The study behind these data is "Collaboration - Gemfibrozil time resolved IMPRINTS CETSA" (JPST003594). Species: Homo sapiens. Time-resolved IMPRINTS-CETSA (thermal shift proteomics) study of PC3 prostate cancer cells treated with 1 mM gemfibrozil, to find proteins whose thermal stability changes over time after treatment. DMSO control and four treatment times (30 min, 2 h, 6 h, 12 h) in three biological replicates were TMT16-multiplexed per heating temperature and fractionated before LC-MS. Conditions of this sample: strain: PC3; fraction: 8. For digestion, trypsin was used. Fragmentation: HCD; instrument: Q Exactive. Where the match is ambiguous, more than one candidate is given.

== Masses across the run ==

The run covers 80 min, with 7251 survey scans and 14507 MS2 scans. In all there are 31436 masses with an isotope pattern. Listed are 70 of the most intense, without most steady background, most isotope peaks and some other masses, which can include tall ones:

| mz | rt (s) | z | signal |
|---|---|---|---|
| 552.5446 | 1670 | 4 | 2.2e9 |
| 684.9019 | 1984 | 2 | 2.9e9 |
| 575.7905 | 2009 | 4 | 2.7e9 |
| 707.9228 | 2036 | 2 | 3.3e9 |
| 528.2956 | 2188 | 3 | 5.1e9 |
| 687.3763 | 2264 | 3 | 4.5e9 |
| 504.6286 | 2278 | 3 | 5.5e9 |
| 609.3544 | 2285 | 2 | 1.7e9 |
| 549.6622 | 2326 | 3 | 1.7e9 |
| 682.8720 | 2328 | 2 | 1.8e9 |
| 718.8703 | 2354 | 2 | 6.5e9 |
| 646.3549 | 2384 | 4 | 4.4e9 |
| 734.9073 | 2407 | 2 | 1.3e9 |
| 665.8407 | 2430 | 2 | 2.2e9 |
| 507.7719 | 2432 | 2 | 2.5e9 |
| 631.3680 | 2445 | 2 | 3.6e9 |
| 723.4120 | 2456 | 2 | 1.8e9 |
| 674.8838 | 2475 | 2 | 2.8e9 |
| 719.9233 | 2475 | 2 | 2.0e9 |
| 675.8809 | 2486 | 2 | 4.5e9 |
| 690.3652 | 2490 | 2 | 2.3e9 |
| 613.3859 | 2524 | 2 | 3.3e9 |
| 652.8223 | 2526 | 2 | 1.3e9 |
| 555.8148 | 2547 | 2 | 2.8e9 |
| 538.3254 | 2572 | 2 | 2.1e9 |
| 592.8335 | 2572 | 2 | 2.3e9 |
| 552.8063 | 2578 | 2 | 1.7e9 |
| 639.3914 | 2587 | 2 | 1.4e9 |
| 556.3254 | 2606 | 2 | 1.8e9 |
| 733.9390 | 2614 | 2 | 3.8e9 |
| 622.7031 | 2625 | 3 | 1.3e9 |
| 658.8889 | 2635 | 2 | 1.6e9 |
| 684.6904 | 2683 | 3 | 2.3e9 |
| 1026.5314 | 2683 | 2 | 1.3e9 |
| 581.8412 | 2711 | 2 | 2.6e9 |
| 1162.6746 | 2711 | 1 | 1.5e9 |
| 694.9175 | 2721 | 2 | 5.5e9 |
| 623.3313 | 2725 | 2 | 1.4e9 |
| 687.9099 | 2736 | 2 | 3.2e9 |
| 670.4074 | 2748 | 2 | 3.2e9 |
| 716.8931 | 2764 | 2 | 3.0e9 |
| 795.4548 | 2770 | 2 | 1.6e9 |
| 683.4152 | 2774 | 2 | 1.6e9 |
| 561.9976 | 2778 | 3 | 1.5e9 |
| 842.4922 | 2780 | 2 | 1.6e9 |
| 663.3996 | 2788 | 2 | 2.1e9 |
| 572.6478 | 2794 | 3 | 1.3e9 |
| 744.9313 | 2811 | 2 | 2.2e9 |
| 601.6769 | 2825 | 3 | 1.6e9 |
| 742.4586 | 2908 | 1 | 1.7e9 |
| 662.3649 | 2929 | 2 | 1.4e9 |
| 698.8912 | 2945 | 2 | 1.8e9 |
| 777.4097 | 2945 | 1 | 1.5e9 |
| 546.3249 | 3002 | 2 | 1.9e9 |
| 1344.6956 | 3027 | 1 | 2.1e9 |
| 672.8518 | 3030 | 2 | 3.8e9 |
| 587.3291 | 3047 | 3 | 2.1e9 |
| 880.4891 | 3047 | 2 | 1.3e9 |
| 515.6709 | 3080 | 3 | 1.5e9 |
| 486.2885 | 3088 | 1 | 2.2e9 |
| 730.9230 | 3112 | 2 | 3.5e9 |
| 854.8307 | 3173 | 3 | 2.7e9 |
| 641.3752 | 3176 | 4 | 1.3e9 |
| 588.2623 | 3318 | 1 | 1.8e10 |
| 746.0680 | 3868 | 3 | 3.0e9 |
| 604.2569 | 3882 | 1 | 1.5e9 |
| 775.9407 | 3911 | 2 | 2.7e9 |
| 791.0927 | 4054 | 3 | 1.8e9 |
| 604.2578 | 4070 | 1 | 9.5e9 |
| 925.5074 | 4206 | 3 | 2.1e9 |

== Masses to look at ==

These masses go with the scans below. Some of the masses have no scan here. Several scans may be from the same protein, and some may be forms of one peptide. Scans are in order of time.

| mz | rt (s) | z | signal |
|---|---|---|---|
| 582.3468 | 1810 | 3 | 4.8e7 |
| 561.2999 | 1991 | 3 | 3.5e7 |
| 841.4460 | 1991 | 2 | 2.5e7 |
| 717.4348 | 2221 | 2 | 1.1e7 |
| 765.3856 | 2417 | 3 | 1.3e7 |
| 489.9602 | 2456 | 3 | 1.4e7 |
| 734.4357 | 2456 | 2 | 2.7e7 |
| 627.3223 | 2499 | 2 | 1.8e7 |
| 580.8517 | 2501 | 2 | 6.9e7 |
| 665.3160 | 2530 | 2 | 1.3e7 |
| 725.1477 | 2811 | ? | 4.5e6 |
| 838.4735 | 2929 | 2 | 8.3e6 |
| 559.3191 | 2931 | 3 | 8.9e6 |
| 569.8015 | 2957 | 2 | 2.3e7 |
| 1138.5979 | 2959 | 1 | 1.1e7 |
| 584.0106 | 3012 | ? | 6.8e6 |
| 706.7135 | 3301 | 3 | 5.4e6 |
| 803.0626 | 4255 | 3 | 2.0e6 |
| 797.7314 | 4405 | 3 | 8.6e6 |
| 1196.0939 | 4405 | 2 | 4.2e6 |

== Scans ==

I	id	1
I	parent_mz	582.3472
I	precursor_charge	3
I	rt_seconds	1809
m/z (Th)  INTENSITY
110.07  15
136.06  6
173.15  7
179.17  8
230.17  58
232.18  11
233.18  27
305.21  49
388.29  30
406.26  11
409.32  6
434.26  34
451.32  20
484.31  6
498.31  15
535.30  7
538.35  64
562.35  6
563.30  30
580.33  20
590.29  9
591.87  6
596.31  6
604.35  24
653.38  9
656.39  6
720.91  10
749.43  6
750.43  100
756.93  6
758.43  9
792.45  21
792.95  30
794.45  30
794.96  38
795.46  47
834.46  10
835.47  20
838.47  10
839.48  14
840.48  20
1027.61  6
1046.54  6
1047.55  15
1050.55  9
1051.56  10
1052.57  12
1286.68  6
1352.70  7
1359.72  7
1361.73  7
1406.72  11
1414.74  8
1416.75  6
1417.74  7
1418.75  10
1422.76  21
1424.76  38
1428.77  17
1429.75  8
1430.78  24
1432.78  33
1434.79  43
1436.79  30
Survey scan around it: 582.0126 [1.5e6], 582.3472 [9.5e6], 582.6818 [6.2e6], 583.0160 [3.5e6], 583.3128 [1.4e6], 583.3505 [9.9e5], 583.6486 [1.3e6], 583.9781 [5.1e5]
Best match: [TMTpro]-EEK[TMTpro]PDSK[TMTpro], probability 0.99
Source protein: Putative protein FAM10A5 (ST13P5, Q8NFI4) (or a close relative)
Interpreted peaks:
305.21 intact tag
406.26 a(1)
434.26 b(1)
451.32 y(1)
498.31 b(3)++
535.30 a(2)
538.35 y(2)
563.30 b(2)
591.87 y(5)++
604.35 b(5)++
653.38 y(3)
656.39 y(6)++
750.43 y(4)

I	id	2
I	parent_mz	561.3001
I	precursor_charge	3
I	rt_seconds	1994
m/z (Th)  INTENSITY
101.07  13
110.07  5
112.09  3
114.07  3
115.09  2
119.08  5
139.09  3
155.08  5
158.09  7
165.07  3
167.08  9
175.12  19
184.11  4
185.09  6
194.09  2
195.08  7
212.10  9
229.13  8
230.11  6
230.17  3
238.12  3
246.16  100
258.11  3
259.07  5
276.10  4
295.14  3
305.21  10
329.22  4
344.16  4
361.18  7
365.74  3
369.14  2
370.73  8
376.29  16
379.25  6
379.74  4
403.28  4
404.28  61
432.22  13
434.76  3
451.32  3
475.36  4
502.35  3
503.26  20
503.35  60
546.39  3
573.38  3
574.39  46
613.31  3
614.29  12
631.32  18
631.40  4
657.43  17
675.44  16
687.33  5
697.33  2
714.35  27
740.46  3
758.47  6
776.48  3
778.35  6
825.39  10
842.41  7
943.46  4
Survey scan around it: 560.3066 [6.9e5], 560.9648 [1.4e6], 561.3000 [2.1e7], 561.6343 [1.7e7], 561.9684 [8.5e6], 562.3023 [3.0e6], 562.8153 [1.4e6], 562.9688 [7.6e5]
Best match: [TMTpro]-VVATTQM[Oxidation]QAADAR, probability 0.99
Source protein: Aminopeptidase N (ANPEP, P15144)
Interpreted peaks:
101.07 imm Q
112.09 imm R-NH3
158.09 y(1)-NH3
175.12 y(1)
212.10 internal TQ-H2O
229.13 y(2)-NH3
230.11 internal TQ
246.16 y(2)
258.11 internal AAD
276.10 internal QM[Oxidation]
305.21 intact tag
344.16 y(3)-NH3
361.18 y(3)
376.29 a(1)
404.28 b(1)
432.22 y(4)
475.36 a(2)
503.26 y(5)
503.35 b(2)
546.39 a(3)
574.39 b(3)
613.31 y(6)-H2O
614.29 y(6)-NH3
631.32 y(6)
657.43 b(4)-H2O
675.44 b(4)
714.35 y(7)-CH4SO
758.47 b(5)-H2O
776.48 b(5)
778.35 y(7)
842.41 y(8)-CH4SO
943.46 y(9)-CH4SO

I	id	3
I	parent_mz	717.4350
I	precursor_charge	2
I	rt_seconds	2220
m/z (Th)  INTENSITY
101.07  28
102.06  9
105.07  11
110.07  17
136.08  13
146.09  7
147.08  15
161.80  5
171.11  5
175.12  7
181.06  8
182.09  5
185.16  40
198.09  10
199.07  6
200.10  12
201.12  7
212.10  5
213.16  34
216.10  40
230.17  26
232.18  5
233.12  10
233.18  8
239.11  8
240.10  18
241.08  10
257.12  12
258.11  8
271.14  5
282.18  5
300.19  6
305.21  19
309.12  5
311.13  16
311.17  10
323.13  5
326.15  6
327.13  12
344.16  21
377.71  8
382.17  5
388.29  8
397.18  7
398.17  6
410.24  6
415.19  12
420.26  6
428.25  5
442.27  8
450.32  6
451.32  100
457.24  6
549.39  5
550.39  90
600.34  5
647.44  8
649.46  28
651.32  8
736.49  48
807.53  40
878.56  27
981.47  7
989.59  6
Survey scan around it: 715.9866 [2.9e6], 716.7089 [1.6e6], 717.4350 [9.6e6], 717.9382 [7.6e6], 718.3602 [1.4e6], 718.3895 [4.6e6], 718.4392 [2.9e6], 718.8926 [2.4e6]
Best match: VLSQQAASVVK[TMTpro], probability 0.99
Source protein: Adenylosuccinate lyase (ADSL, P30566)
Interpreted peaks:
101.07 imm Q
185.16 a(2)
198.09 internal SQ-H2O
200.10 internal QA
201.12 internal LS
213.16 b(2)
216.10 internal SQ
257.12 internal QQ
271.14 internal QAA
282.18 b(3)-H2O
300.19 b(3)
305.21 intact tag
326.15 internal SQQ-H2O
344.16 internal SQQ
410.24 b(4)-H2O
415.19 internal SQQA
428.25 b(4)
451.32 y(1)
457.24 internal LSQQ
550.39 y(2)
649.46 y(3)
736.49 y(4)
807.53 y(5)
878.56 y(6)
989.59 y(7)-NH3

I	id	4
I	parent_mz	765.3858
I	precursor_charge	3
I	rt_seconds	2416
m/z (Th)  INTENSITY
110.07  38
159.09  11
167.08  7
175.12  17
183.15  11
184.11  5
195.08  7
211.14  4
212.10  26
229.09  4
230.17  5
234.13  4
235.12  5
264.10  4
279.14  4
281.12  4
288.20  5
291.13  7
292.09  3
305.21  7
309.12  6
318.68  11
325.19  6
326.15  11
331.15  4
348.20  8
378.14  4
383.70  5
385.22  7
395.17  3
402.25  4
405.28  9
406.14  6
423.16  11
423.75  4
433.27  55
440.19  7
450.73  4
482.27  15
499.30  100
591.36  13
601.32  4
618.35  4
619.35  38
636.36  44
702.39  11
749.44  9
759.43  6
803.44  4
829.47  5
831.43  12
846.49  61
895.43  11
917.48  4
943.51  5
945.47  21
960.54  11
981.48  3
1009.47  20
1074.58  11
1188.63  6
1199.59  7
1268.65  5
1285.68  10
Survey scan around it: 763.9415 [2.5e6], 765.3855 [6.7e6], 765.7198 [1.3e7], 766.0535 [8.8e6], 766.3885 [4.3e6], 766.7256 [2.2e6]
Best match: [TMTpro]-QWM[Oxidation]ENPNNNPIHPNLR, probability 0.99
Source protein: Aminopeptidase N (ANPEP, P15144)
Interpreted peaks:
110.07 imm H
159.09 imm W
175.12 y(1)
183.15 internal PI-CO
184.11 internal NP-CO
211.14 internal PI
212.10 internal NP
229.09 internal NN
235.12 internal HP
288.20 y(2)
305.21 intact tag
318.68 y(5)++
325.19 internal NPI
326.15 internal NPN
348.20 internal PIH
385.22 y(3)-NH3
402.25 y(3)
405.28 a(1)
423.75 y(7)++
433.27 b(1)
440.19 internal NPNN
482.27 y(4)-NH3
499.30 y(4)
591.36 a(2)
619.35 b(2)
636.36 y(5)
702.39 b(3)-CH4SO
749.44 y(6)
829.47 y(7)-NH3
831.43 b(4)-CH4SO
846.49 y(7)
895.43 b(4)
943.51 y(8)-NH3
945.47 b(5)-CH4SO
960.54 y(8)
981.48 a(5)
1009.47 b(5)
1074.58 y(9)
1188.63 y(10)
1268.65 y(11)-NH3
1285.68 y(11)

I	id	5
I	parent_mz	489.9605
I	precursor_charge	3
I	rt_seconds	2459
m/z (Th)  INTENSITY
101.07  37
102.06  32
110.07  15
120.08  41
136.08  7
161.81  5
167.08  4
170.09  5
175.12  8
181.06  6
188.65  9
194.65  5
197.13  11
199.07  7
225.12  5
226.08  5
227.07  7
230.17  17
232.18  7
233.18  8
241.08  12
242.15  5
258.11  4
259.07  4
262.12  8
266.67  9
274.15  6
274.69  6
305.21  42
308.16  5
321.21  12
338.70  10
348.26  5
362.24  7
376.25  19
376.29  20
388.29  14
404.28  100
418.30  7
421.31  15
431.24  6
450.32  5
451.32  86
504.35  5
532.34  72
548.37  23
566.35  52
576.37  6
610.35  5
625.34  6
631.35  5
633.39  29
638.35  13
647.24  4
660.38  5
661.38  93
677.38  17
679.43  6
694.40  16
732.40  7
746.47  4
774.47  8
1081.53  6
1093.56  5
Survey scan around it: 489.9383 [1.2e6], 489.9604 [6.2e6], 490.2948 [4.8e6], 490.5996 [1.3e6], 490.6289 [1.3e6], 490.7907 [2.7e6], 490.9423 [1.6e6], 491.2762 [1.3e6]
Best match: [TMTpro]-VQELQDK[TMTpro], probability 0.99
Source protein: Apolipoprotein A-I (APOA1, P15497, Bos taurus), a common contaminant
Interpreted peaks:
101.07 imm Q
102.06 imm E
242.15 internal LQ
258.11 internal QE
305.21 intact tag
338.70 y(3)-H2O++
376.29 a(1)
404.28 b(1)
451.32 y(1)
504.35 a(2)
532.34 b(2)
566.35 y(2)
633.39 a(3)
661.38 b(3)
677.38 y(3)-NH3
694.40 y(3)
746.47 a(4)
774.47 b(4)

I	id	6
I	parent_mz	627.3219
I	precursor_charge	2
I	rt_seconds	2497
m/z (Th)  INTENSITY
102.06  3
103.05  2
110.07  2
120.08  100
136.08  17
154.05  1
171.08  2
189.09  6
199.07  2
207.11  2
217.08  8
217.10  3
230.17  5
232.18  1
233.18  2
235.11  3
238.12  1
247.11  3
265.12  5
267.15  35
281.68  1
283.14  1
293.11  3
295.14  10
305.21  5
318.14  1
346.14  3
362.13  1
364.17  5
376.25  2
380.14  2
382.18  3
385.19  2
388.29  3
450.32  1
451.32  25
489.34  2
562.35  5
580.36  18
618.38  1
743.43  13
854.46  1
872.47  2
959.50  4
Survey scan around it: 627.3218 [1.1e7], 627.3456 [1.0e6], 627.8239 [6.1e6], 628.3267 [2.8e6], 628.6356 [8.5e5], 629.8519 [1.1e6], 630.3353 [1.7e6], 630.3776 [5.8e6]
Best match: FFSEYEK[TMTpro], probability 0.98
Source protein: Calcium-binding protein 39 (CAB39, Q9Y376)
Interpreted peaks:
102.06 imm E
120.08 imm F
136.08 imm Y
189.09 internal SE-CO
199.07 internal SE-H2O
207.11 internal FS-CO
217.08 internal SE
217.10 internal FS-H2O
235.11 internal FS
265.12 internal EY-CO
267.15 a(2)
293.11 internal EY
295.14 b(2)
305.21 intact tag
362.13 internal SEY-H2O
364.17 b(3)-H2O
380.14 internal SEY
382.18 b(3)
451.32 y(1)
562.35 y(2)-H2O
580.36 y(2)
743.43 y(3)
854.46 y(4)-H2O
872.47 y(4)
959.50 y(5)

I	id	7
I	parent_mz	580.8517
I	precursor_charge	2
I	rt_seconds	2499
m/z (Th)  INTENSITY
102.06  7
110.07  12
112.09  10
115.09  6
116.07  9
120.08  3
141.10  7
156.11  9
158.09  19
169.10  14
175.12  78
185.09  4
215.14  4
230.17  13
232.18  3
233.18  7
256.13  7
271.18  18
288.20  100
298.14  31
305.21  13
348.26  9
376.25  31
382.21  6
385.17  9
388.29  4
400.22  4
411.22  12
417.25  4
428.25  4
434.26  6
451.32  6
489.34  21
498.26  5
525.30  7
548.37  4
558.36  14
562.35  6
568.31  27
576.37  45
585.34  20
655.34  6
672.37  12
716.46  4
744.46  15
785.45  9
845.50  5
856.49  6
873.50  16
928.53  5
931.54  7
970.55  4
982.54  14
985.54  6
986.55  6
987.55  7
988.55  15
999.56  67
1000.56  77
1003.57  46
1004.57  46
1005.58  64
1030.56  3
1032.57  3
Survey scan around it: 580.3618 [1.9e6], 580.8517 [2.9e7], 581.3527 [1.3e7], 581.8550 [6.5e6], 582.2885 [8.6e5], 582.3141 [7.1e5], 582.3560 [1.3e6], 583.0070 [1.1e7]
Best match: [TMTpro]-ALSPAELR, probability 0.99
Source protein: Protein scribble homolog (SCRIB, Q14160)
Interpreted peaks:
102.06 imm E
112.09 imm R-NH3
141.10 internal PA-CO
158.09 y(1)-NH3
169.10 internal PA
175.12 y(1)
185.09 internal SP
256.13 internal SPA
271.18 y(2)-NH3
288.20 y(2)
298.14 internal PAE
305.21 intact tag
348.26 a(1)
376.25 b(1)
385.17 internal SPAE
400.22 y(3)-NH3
411.22 internal PAEL
417.25 y(3)
489.34 b(2)
548.37 a(3)
558.36 b(3)-H2O
568.31 y(5)-NH3
576.37 b(3)
585.34 y(5)
655.34 y(6)-NH3
672.37 y(6)
716.46 a(5)
744.46 b(5)
785.45 y(7)
845.50 a(6)
873.50 b(6)

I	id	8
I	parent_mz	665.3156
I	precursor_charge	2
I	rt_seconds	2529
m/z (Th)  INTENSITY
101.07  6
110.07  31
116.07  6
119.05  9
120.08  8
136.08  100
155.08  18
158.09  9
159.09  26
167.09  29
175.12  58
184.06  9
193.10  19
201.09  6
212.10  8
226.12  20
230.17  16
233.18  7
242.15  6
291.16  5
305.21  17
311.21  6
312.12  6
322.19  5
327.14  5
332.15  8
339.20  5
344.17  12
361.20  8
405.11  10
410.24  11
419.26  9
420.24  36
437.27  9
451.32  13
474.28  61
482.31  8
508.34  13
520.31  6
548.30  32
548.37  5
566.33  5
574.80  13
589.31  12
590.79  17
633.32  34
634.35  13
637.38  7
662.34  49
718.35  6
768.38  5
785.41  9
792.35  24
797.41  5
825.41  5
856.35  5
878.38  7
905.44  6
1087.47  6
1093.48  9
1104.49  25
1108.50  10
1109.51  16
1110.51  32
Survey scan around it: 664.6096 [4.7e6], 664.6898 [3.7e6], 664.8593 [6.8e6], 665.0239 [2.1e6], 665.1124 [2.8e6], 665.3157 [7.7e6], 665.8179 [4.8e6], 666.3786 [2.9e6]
Best match: [TMTpro]-M[Oxidation]C[Carbamidomethyl]EDLWR, probability 0.99
Source protein: UDP-glucose 4-epimerase (GALE, Q14376)
Interpreted peaks:
158.09 y(1)-NH3
159.09 imm W
175.12 y(1)
305.21 intact tag
344.17 y(2)-NH3
361.20 y(2)
405.11 internal C[Carbamidomethyl]ED
474.28 y(3)
589.31 y(4)
633.32 p-CH4SO++
718.35 y(5)
792.35 b(4)-CH4SO
856.35 b(4)
878.38 y(6)
905.44 b(5)-CH4SO

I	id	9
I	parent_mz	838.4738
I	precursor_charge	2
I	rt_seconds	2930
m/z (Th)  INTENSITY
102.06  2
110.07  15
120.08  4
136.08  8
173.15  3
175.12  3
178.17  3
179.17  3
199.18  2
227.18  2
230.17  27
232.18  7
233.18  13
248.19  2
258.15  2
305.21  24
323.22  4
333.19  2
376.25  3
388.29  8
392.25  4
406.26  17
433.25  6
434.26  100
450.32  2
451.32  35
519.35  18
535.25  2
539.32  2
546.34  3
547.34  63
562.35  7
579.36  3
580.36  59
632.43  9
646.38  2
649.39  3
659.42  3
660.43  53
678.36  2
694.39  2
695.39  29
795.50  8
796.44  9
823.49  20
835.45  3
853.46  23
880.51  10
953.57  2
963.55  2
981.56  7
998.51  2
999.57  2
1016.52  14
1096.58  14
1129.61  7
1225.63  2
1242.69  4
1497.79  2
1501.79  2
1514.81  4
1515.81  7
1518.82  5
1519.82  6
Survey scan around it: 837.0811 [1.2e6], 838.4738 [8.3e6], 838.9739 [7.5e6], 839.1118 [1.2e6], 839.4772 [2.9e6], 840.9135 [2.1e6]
Best match: [TMTpro]-EILYGTN[Deamidated]EK[TMTpro], probability 0.99
Source protein: Calcium-binding protein 39 (CAB39, Q9Y376)
Interpreted peaks:
102.06 imm E
136.08 imm Y
199.18 internal IL-CO
227.18 internal IL
305.21 intact tag
406.26 a(1)
434.26 b(1)
451.32 y(1)
519.35 a(2)
547.34 b(2)
562.35 y(2)-H2O
580.36 y(2)
632.43 a(3)
660.43 b(3)
678.36 y(3)-NH3
695.39 y(3)
795.50 a(4)
796.44 y(4)
823.49 b(4)
835.45 y(5)-H2O
853.46 y(5)
880.51 b(5)
953.57 a(6)
963.55 b(6)-H2O
981.56 b(6)
998.51 y(6)-H2O
1016.52 y(6)
1096.58 b(7)
1129.61 y(7)
1225.63 b(8)
1242.69 y(8)

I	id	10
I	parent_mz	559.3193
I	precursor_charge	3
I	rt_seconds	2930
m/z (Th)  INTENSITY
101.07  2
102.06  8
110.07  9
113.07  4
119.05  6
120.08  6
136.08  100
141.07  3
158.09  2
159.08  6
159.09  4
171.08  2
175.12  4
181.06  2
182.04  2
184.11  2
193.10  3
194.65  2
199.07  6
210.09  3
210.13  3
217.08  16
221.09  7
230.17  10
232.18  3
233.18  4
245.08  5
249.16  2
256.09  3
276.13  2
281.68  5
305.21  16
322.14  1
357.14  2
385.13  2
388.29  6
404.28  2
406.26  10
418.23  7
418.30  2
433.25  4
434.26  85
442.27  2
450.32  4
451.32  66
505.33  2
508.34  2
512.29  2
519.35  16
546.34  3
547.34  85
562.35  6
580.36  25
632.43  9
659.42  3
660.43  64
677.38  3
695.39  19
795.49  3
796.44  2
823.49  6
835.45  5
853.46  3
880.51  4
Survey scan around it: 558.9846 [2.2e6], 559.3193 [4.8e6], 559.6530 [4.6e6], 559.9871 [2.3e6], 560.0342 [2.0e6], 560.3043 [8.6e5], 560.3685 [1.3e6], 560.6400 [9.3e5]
The same neutral mass as scan 9, in a different charge state and at about the same time. Recurring here: scan 9's b(3), b(4), b(5), y(1), y(2), y(3), y(4) and y(5).
Best match: [TMTpro]-EILYGTN[Deamidated]EK[TMTpro], probability 0.99
Source protein: Calcium-binding protein 39 (CAB39, Q9Y376)
Interpreted peaks:
102.06 imm E
136.08 imm Y
141.07 internal GT-H2O
159.08 internal GT
193.10 internal YG-CO
199.07 internal TN[Deamidated]-H2O
217.08 internal TN[Deamidated]
221.09 internal YG
245.08 internal N[Deamidated]E
281.68 y(2)-H2O++
305.21 intact tag
322.14 internal YGT
406.26 a(1)
418.23 y(5)-H2O++
434.26 b(1)
451.32 y(1)
519.35 a(2)
547.34 b(2)
562.35 y(2)-H2O
580.36 y(2)
632.43 a(3)
660.43 b(3)
677.38 y(3)-H2O
695.39 y(3)
795.49 a(4)
796.44 y(4)
823.49 b(4)
835.45 y(5)-H2O
853.46 y(5)
880.51 b(5)

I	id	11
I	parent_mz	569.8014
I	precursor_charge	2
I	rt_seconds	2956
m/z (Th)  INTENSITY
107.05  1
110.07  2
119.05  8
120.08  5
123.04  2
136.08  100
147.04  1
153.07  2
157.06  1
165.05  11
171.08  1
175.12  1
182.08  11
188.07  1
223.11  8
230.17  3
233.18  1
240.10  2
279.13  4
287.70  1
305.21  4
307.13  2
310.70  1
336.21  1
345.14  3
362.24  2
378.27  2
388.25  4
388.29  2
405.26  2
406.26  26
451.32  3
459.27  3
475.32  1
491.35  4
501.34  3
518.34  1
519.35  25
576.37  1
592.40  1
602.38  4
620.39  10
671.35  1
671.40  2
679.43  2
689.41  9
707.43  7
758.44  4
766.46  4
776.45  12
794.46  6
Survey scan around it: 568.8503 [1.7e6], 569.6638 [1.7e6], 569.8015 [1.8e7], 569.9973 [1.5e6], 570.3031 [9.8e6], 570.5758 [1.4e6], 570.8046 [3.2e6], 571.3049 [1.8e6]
Best match: [TMTpro]-TITSSYY, probability 0.99
Source protein: Ras-related protein Rab-1A (RAB1A, P62820) (or a close relative)
Interpreted peaks:
136.08 imm Y
182.08 y(1)
305.21 intact tag
345.14 y(2)
378.27 a(1)
406.26 b(1)
491.35 a(2)
501.34 b(2)-H2O
519.35 b(2)
592.40 a(3)
602.38 b(3)-H2O
620.39 b(3)
679.43 a(4)
689.41 b(4)-H2O
707.43 b(4)
766.46 a(5)
776.45 b(5)-H2O
794.46 b(5)

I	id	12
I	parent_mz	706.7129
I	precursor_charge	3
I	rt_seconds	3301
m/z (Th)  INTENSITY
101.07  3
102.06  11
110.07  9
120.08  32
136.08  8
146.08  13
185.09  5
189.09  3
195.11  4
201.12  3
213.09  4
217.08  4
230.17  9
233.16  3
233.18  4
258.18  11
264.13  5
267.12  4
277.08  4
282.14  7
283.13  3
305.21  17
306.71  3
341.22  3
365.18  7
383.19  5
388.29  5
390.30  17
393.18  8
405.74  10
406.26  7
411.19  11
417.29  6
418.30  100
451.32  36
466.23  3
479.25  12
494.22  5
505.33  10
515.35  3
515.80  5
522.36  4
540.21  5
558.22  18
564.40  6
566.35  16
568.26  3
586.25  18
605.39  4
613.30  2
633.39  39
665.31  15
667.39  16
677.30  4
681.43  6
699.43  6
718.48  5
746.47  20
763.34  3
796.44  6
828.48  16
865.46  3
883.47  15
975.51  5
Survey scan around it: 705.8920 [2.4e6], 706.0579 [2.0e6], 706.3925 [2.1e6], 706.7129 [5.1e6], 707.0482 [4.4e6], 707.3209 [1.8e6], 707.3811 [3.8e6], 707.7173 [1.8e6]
Best match: [TMTpro]-IPPSEM[Oxidation]FLSETDK[TMTpro], probability 0.99
Source protein: Cysteine--tRNA ligase, cytoplasmic (CARS1, P49589)
Interpreted peaks:
102.06 imm E
120.08 imm F
185.09 internal PS
189.09 internal SE-CO
195.11 internal PP
201.12 internal LS
217.08 internal SE
264.13 internal PPS-H2O
277.08 internal EM[Oxidation]
282.14 internal PPS
305.21 intact tag
390.30 a(1)
411.19 internal PPSE
418.30 b(1)
451.32 y(1)
515.35 b(2)
558.22 internal PPSEM[Oxidation]
566.35 y(2)
667.39 y(3)
681.43 b(4)-H2O
699.43 b(4)
796.44 y(4)
828.48 b(5)
865.46 y(5)-H2O
883.47 y(5)
975.51 b(6)

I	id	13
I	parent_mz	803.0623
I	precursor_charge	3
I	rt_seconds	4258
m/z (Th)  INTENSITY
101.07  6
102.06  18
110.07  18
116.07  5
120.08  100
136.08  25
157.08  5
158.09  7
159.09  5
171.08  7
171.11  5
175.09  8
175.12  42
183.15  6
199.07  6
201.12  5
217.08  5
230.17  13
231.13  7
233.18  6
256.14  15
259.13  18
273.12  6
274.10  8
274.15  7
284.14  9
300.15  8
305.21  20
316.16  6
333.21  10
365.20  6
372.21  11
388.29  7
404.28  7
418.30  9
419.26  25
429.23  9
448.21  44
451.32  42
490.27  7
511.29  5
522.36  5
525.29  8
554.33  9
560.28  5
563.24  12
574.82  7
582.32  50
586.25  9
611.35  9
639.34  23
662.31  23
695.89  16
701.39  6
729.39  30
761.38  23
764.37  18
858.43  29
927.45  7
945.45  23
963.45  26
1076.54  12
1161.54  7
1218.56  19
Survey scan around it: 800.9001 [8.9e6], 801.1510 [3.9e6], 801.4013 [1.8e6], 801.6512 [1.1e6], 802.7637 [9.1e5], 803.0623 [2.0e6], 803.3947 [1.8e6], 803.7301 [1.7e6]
Best match: [TMTpro]-NYFESTDGLIW[Oxidation]VVDSADR, probability 0.90
Source protein: ADP-ribosylation factor-like protein 2 (ARL2, P36404)
Interpreted peaks:
102.06 imm E
120.08 imm F
136.08 imm Y
158.09 y(1)-NH3
159.09 imm W
171.11 internal GL
175.12 y(1)
199.07 internal ES-H2O
217.08 internal ES
273.12 y(2)-NH3
274.10 internal TDG
305.21 intact tag
316.16 internal IW[Oxidation]
419.26 b(1)
448.21 y(4)
554.33 a(2)
563.24 y(5)
582.32 b(2)
662.31 y(6)
701.39 a(3)
729.39 b(3)
761.38 y(7)
858.43 b(4)
927.45 b(5)-H2O
963.45 y(8)
1076.54 y(9)
1161.54 b(7)
1218.56 b(8)

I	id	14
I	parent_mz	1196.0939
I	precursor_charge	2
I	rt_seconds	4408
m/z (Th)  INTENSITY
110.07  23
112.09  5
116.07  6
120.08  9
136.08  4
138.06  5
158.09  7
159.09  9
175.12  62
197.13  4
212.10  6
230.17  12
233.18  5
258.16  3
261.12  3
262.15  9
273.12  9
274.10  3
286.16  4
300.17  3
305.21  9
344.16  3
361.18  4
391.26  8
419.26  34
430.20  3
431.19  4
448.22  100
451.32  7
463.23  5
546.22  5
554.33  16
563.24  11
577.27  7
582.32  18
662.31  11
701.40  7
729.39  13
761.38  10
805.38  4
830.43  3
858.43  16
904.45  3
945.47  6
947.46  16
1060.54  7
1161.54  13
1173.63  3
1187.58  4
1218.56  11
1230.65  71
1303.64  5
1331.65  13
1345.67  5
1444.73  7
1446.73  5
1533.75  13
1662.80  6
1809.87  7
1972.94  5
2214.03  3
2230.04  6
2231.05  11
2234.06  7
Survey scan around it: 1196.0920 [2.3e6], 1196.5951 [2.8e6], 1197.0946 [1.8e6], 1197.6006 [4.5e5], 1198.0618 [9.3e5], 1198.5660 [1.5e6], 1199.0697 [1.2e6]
Relative to scan 13, this peptide measures about 15.99 Da lighter. Recurring here: scan 13's b(4), b(7), b(8), y(1), y(4), y(5), y(6) and y(7). Shifted by that mass: that scan's y(8) to 947.46, y(9) to 1060.54.
Best match: [TMTpro]-NYFESTDGLIWVVDSADR, probability 0.99
Source protein: ADP-ribosylation factor-like protein 2 (ARL2, P36404)
Interpreted peaks:
112.09 imm R-NH3
120.08 imm F
136.08 imm Y
158.09 y(1)-NH3
159.09 imm W
175.12 y(1)
258.16 internal WV-CO
273.12 y(2)-NH3
274.10 internal TDG
286.16 internal WV
300.17 internal IW
305.21 intact tag
344.16 y(3)-NH3
361.18 y(3)
391.26 a(1)
419.26 b(1)
430.20 y(4)-H2O
431.19 y(4)-NH3
448.22 y(4)
546.22 y(5)-NH3
554.33 a(2)
563.24 y(5)
582.32 b(2)
662.31 y(6)
701.40 a(3)
729.39 b(3)
761.38 y(7)
830.43 a(4)
858.43 b(4)
945.47 b(5)
947.46 y(8)
1060.54 y(9)
1161.54 b(7)
1173.63 y(10)
1187.58 p-NH3++
1218.56 b(8)
1230.65 y(11)
1303.64 a(9)
1331.65 b(9)
1345.67 y(12)
1444.73 b(10)
1446.73 y(13)
1533.75 y(14)
1662.80 y(15)
1809.87 y(16)
1972.94 y(17)

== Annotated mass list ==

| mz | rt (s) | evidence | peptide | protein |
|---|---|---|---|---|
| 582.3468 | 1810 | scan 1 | [TMTpro]-EEK[TMTpro]PDSK[TMTpro] | ST13P5 (or a close relative) |
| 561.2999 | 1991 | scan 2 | [TMTpro]-VVATTQM[Oxidation]QAADAR | ANPEP |
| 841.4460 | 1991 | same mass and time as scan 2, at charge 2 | [TMTpro]-VVATTQM[Oxidation]QAADAR | ANPEP |
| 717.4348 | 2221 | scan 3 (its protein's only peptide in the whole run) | VLSQQAASVVK[TMTpro] | ADSL (rests on one peptide) |
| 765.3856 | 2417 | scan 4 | [TMTpro]-QWM[Oxidation]ENPNNNPIHPNLR | ANPEP |
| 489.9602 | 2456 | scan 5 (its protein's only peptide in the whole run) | [TMTpro]-VQELQDK[TMTpro] | APOA1 of Bos taurus, a contaminant (rests on one peptide) |
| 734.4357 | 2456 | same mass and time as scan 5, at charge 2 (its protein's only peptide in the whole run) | [TMTpro]-VQELQDK[TMTpro] | APOA1 of Bos taurus, a contaminant (rests on one peptide) |
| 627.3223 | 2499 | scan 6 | FFSEYEK[TMTpro] | CAB39 |
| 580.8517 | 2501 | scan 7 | [TMTpro]-ALSPAELR | SCRIB |
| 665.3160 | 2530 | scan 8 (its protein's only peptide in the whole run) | [TMTpro]-M[Oxidation]C[Carbamidomethyl]EDLWR | GALE (rests on one peptide) |
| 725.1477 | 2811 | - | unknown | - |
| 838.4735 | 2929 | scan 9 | [TMTpro]-EILYGTN[Deamidated]EK[TMTpro] | CAB39 |
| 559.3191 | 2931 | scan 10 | [TMTpro]-EILYGTN[Deamidated]EK[TMTpro] | CAB39 |
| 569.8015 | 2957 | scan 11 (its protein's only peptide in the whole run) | [TMTpro]-TITSSYY | RAB1A (or a close relative) (rests on one peptide) |
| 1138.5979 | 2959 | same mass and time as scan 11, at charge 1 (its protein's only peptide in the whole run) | [TMTpro]-TITSSYY | RAB1A (or a close relative) (rests on one peptide) |
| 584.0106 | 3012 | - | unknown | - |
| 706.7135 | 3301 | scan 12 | [TMTpro]-IPPSEM[Oxidation]FLSETDK[TMTpro] | CARS1 |
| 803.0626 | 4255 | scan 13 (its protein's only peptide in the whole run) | [TMTpro]-NYFESTDGLIW[Oxidation]VVDSADR | ARL2 (rests on one peptide) |
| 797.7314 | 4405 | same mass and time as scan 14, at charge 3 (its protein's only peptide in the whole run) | [TMTpro]-NYFESTDGLIWVVDSADR | ARL2 (rests on one peptide) |
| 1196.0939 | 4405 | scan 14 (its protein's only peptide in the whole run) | [TMTpro]-NYFESTDGLIWVVDSADR | ARL2 (rests on one peptide) |

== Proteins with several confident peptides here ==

- Scans 2 and 4: 2 peptides of Aminopeptidase N (ANPEP, P15144). These scans cover residues 206-218 and 778-793 of its 967 residues.
- Scans 6, 9 and 10: 2 peptides of Calcium-binding protein 39 (CAB39, Q9Y376). These scans cover residues 52-60 and 210-216 of its 341 residues.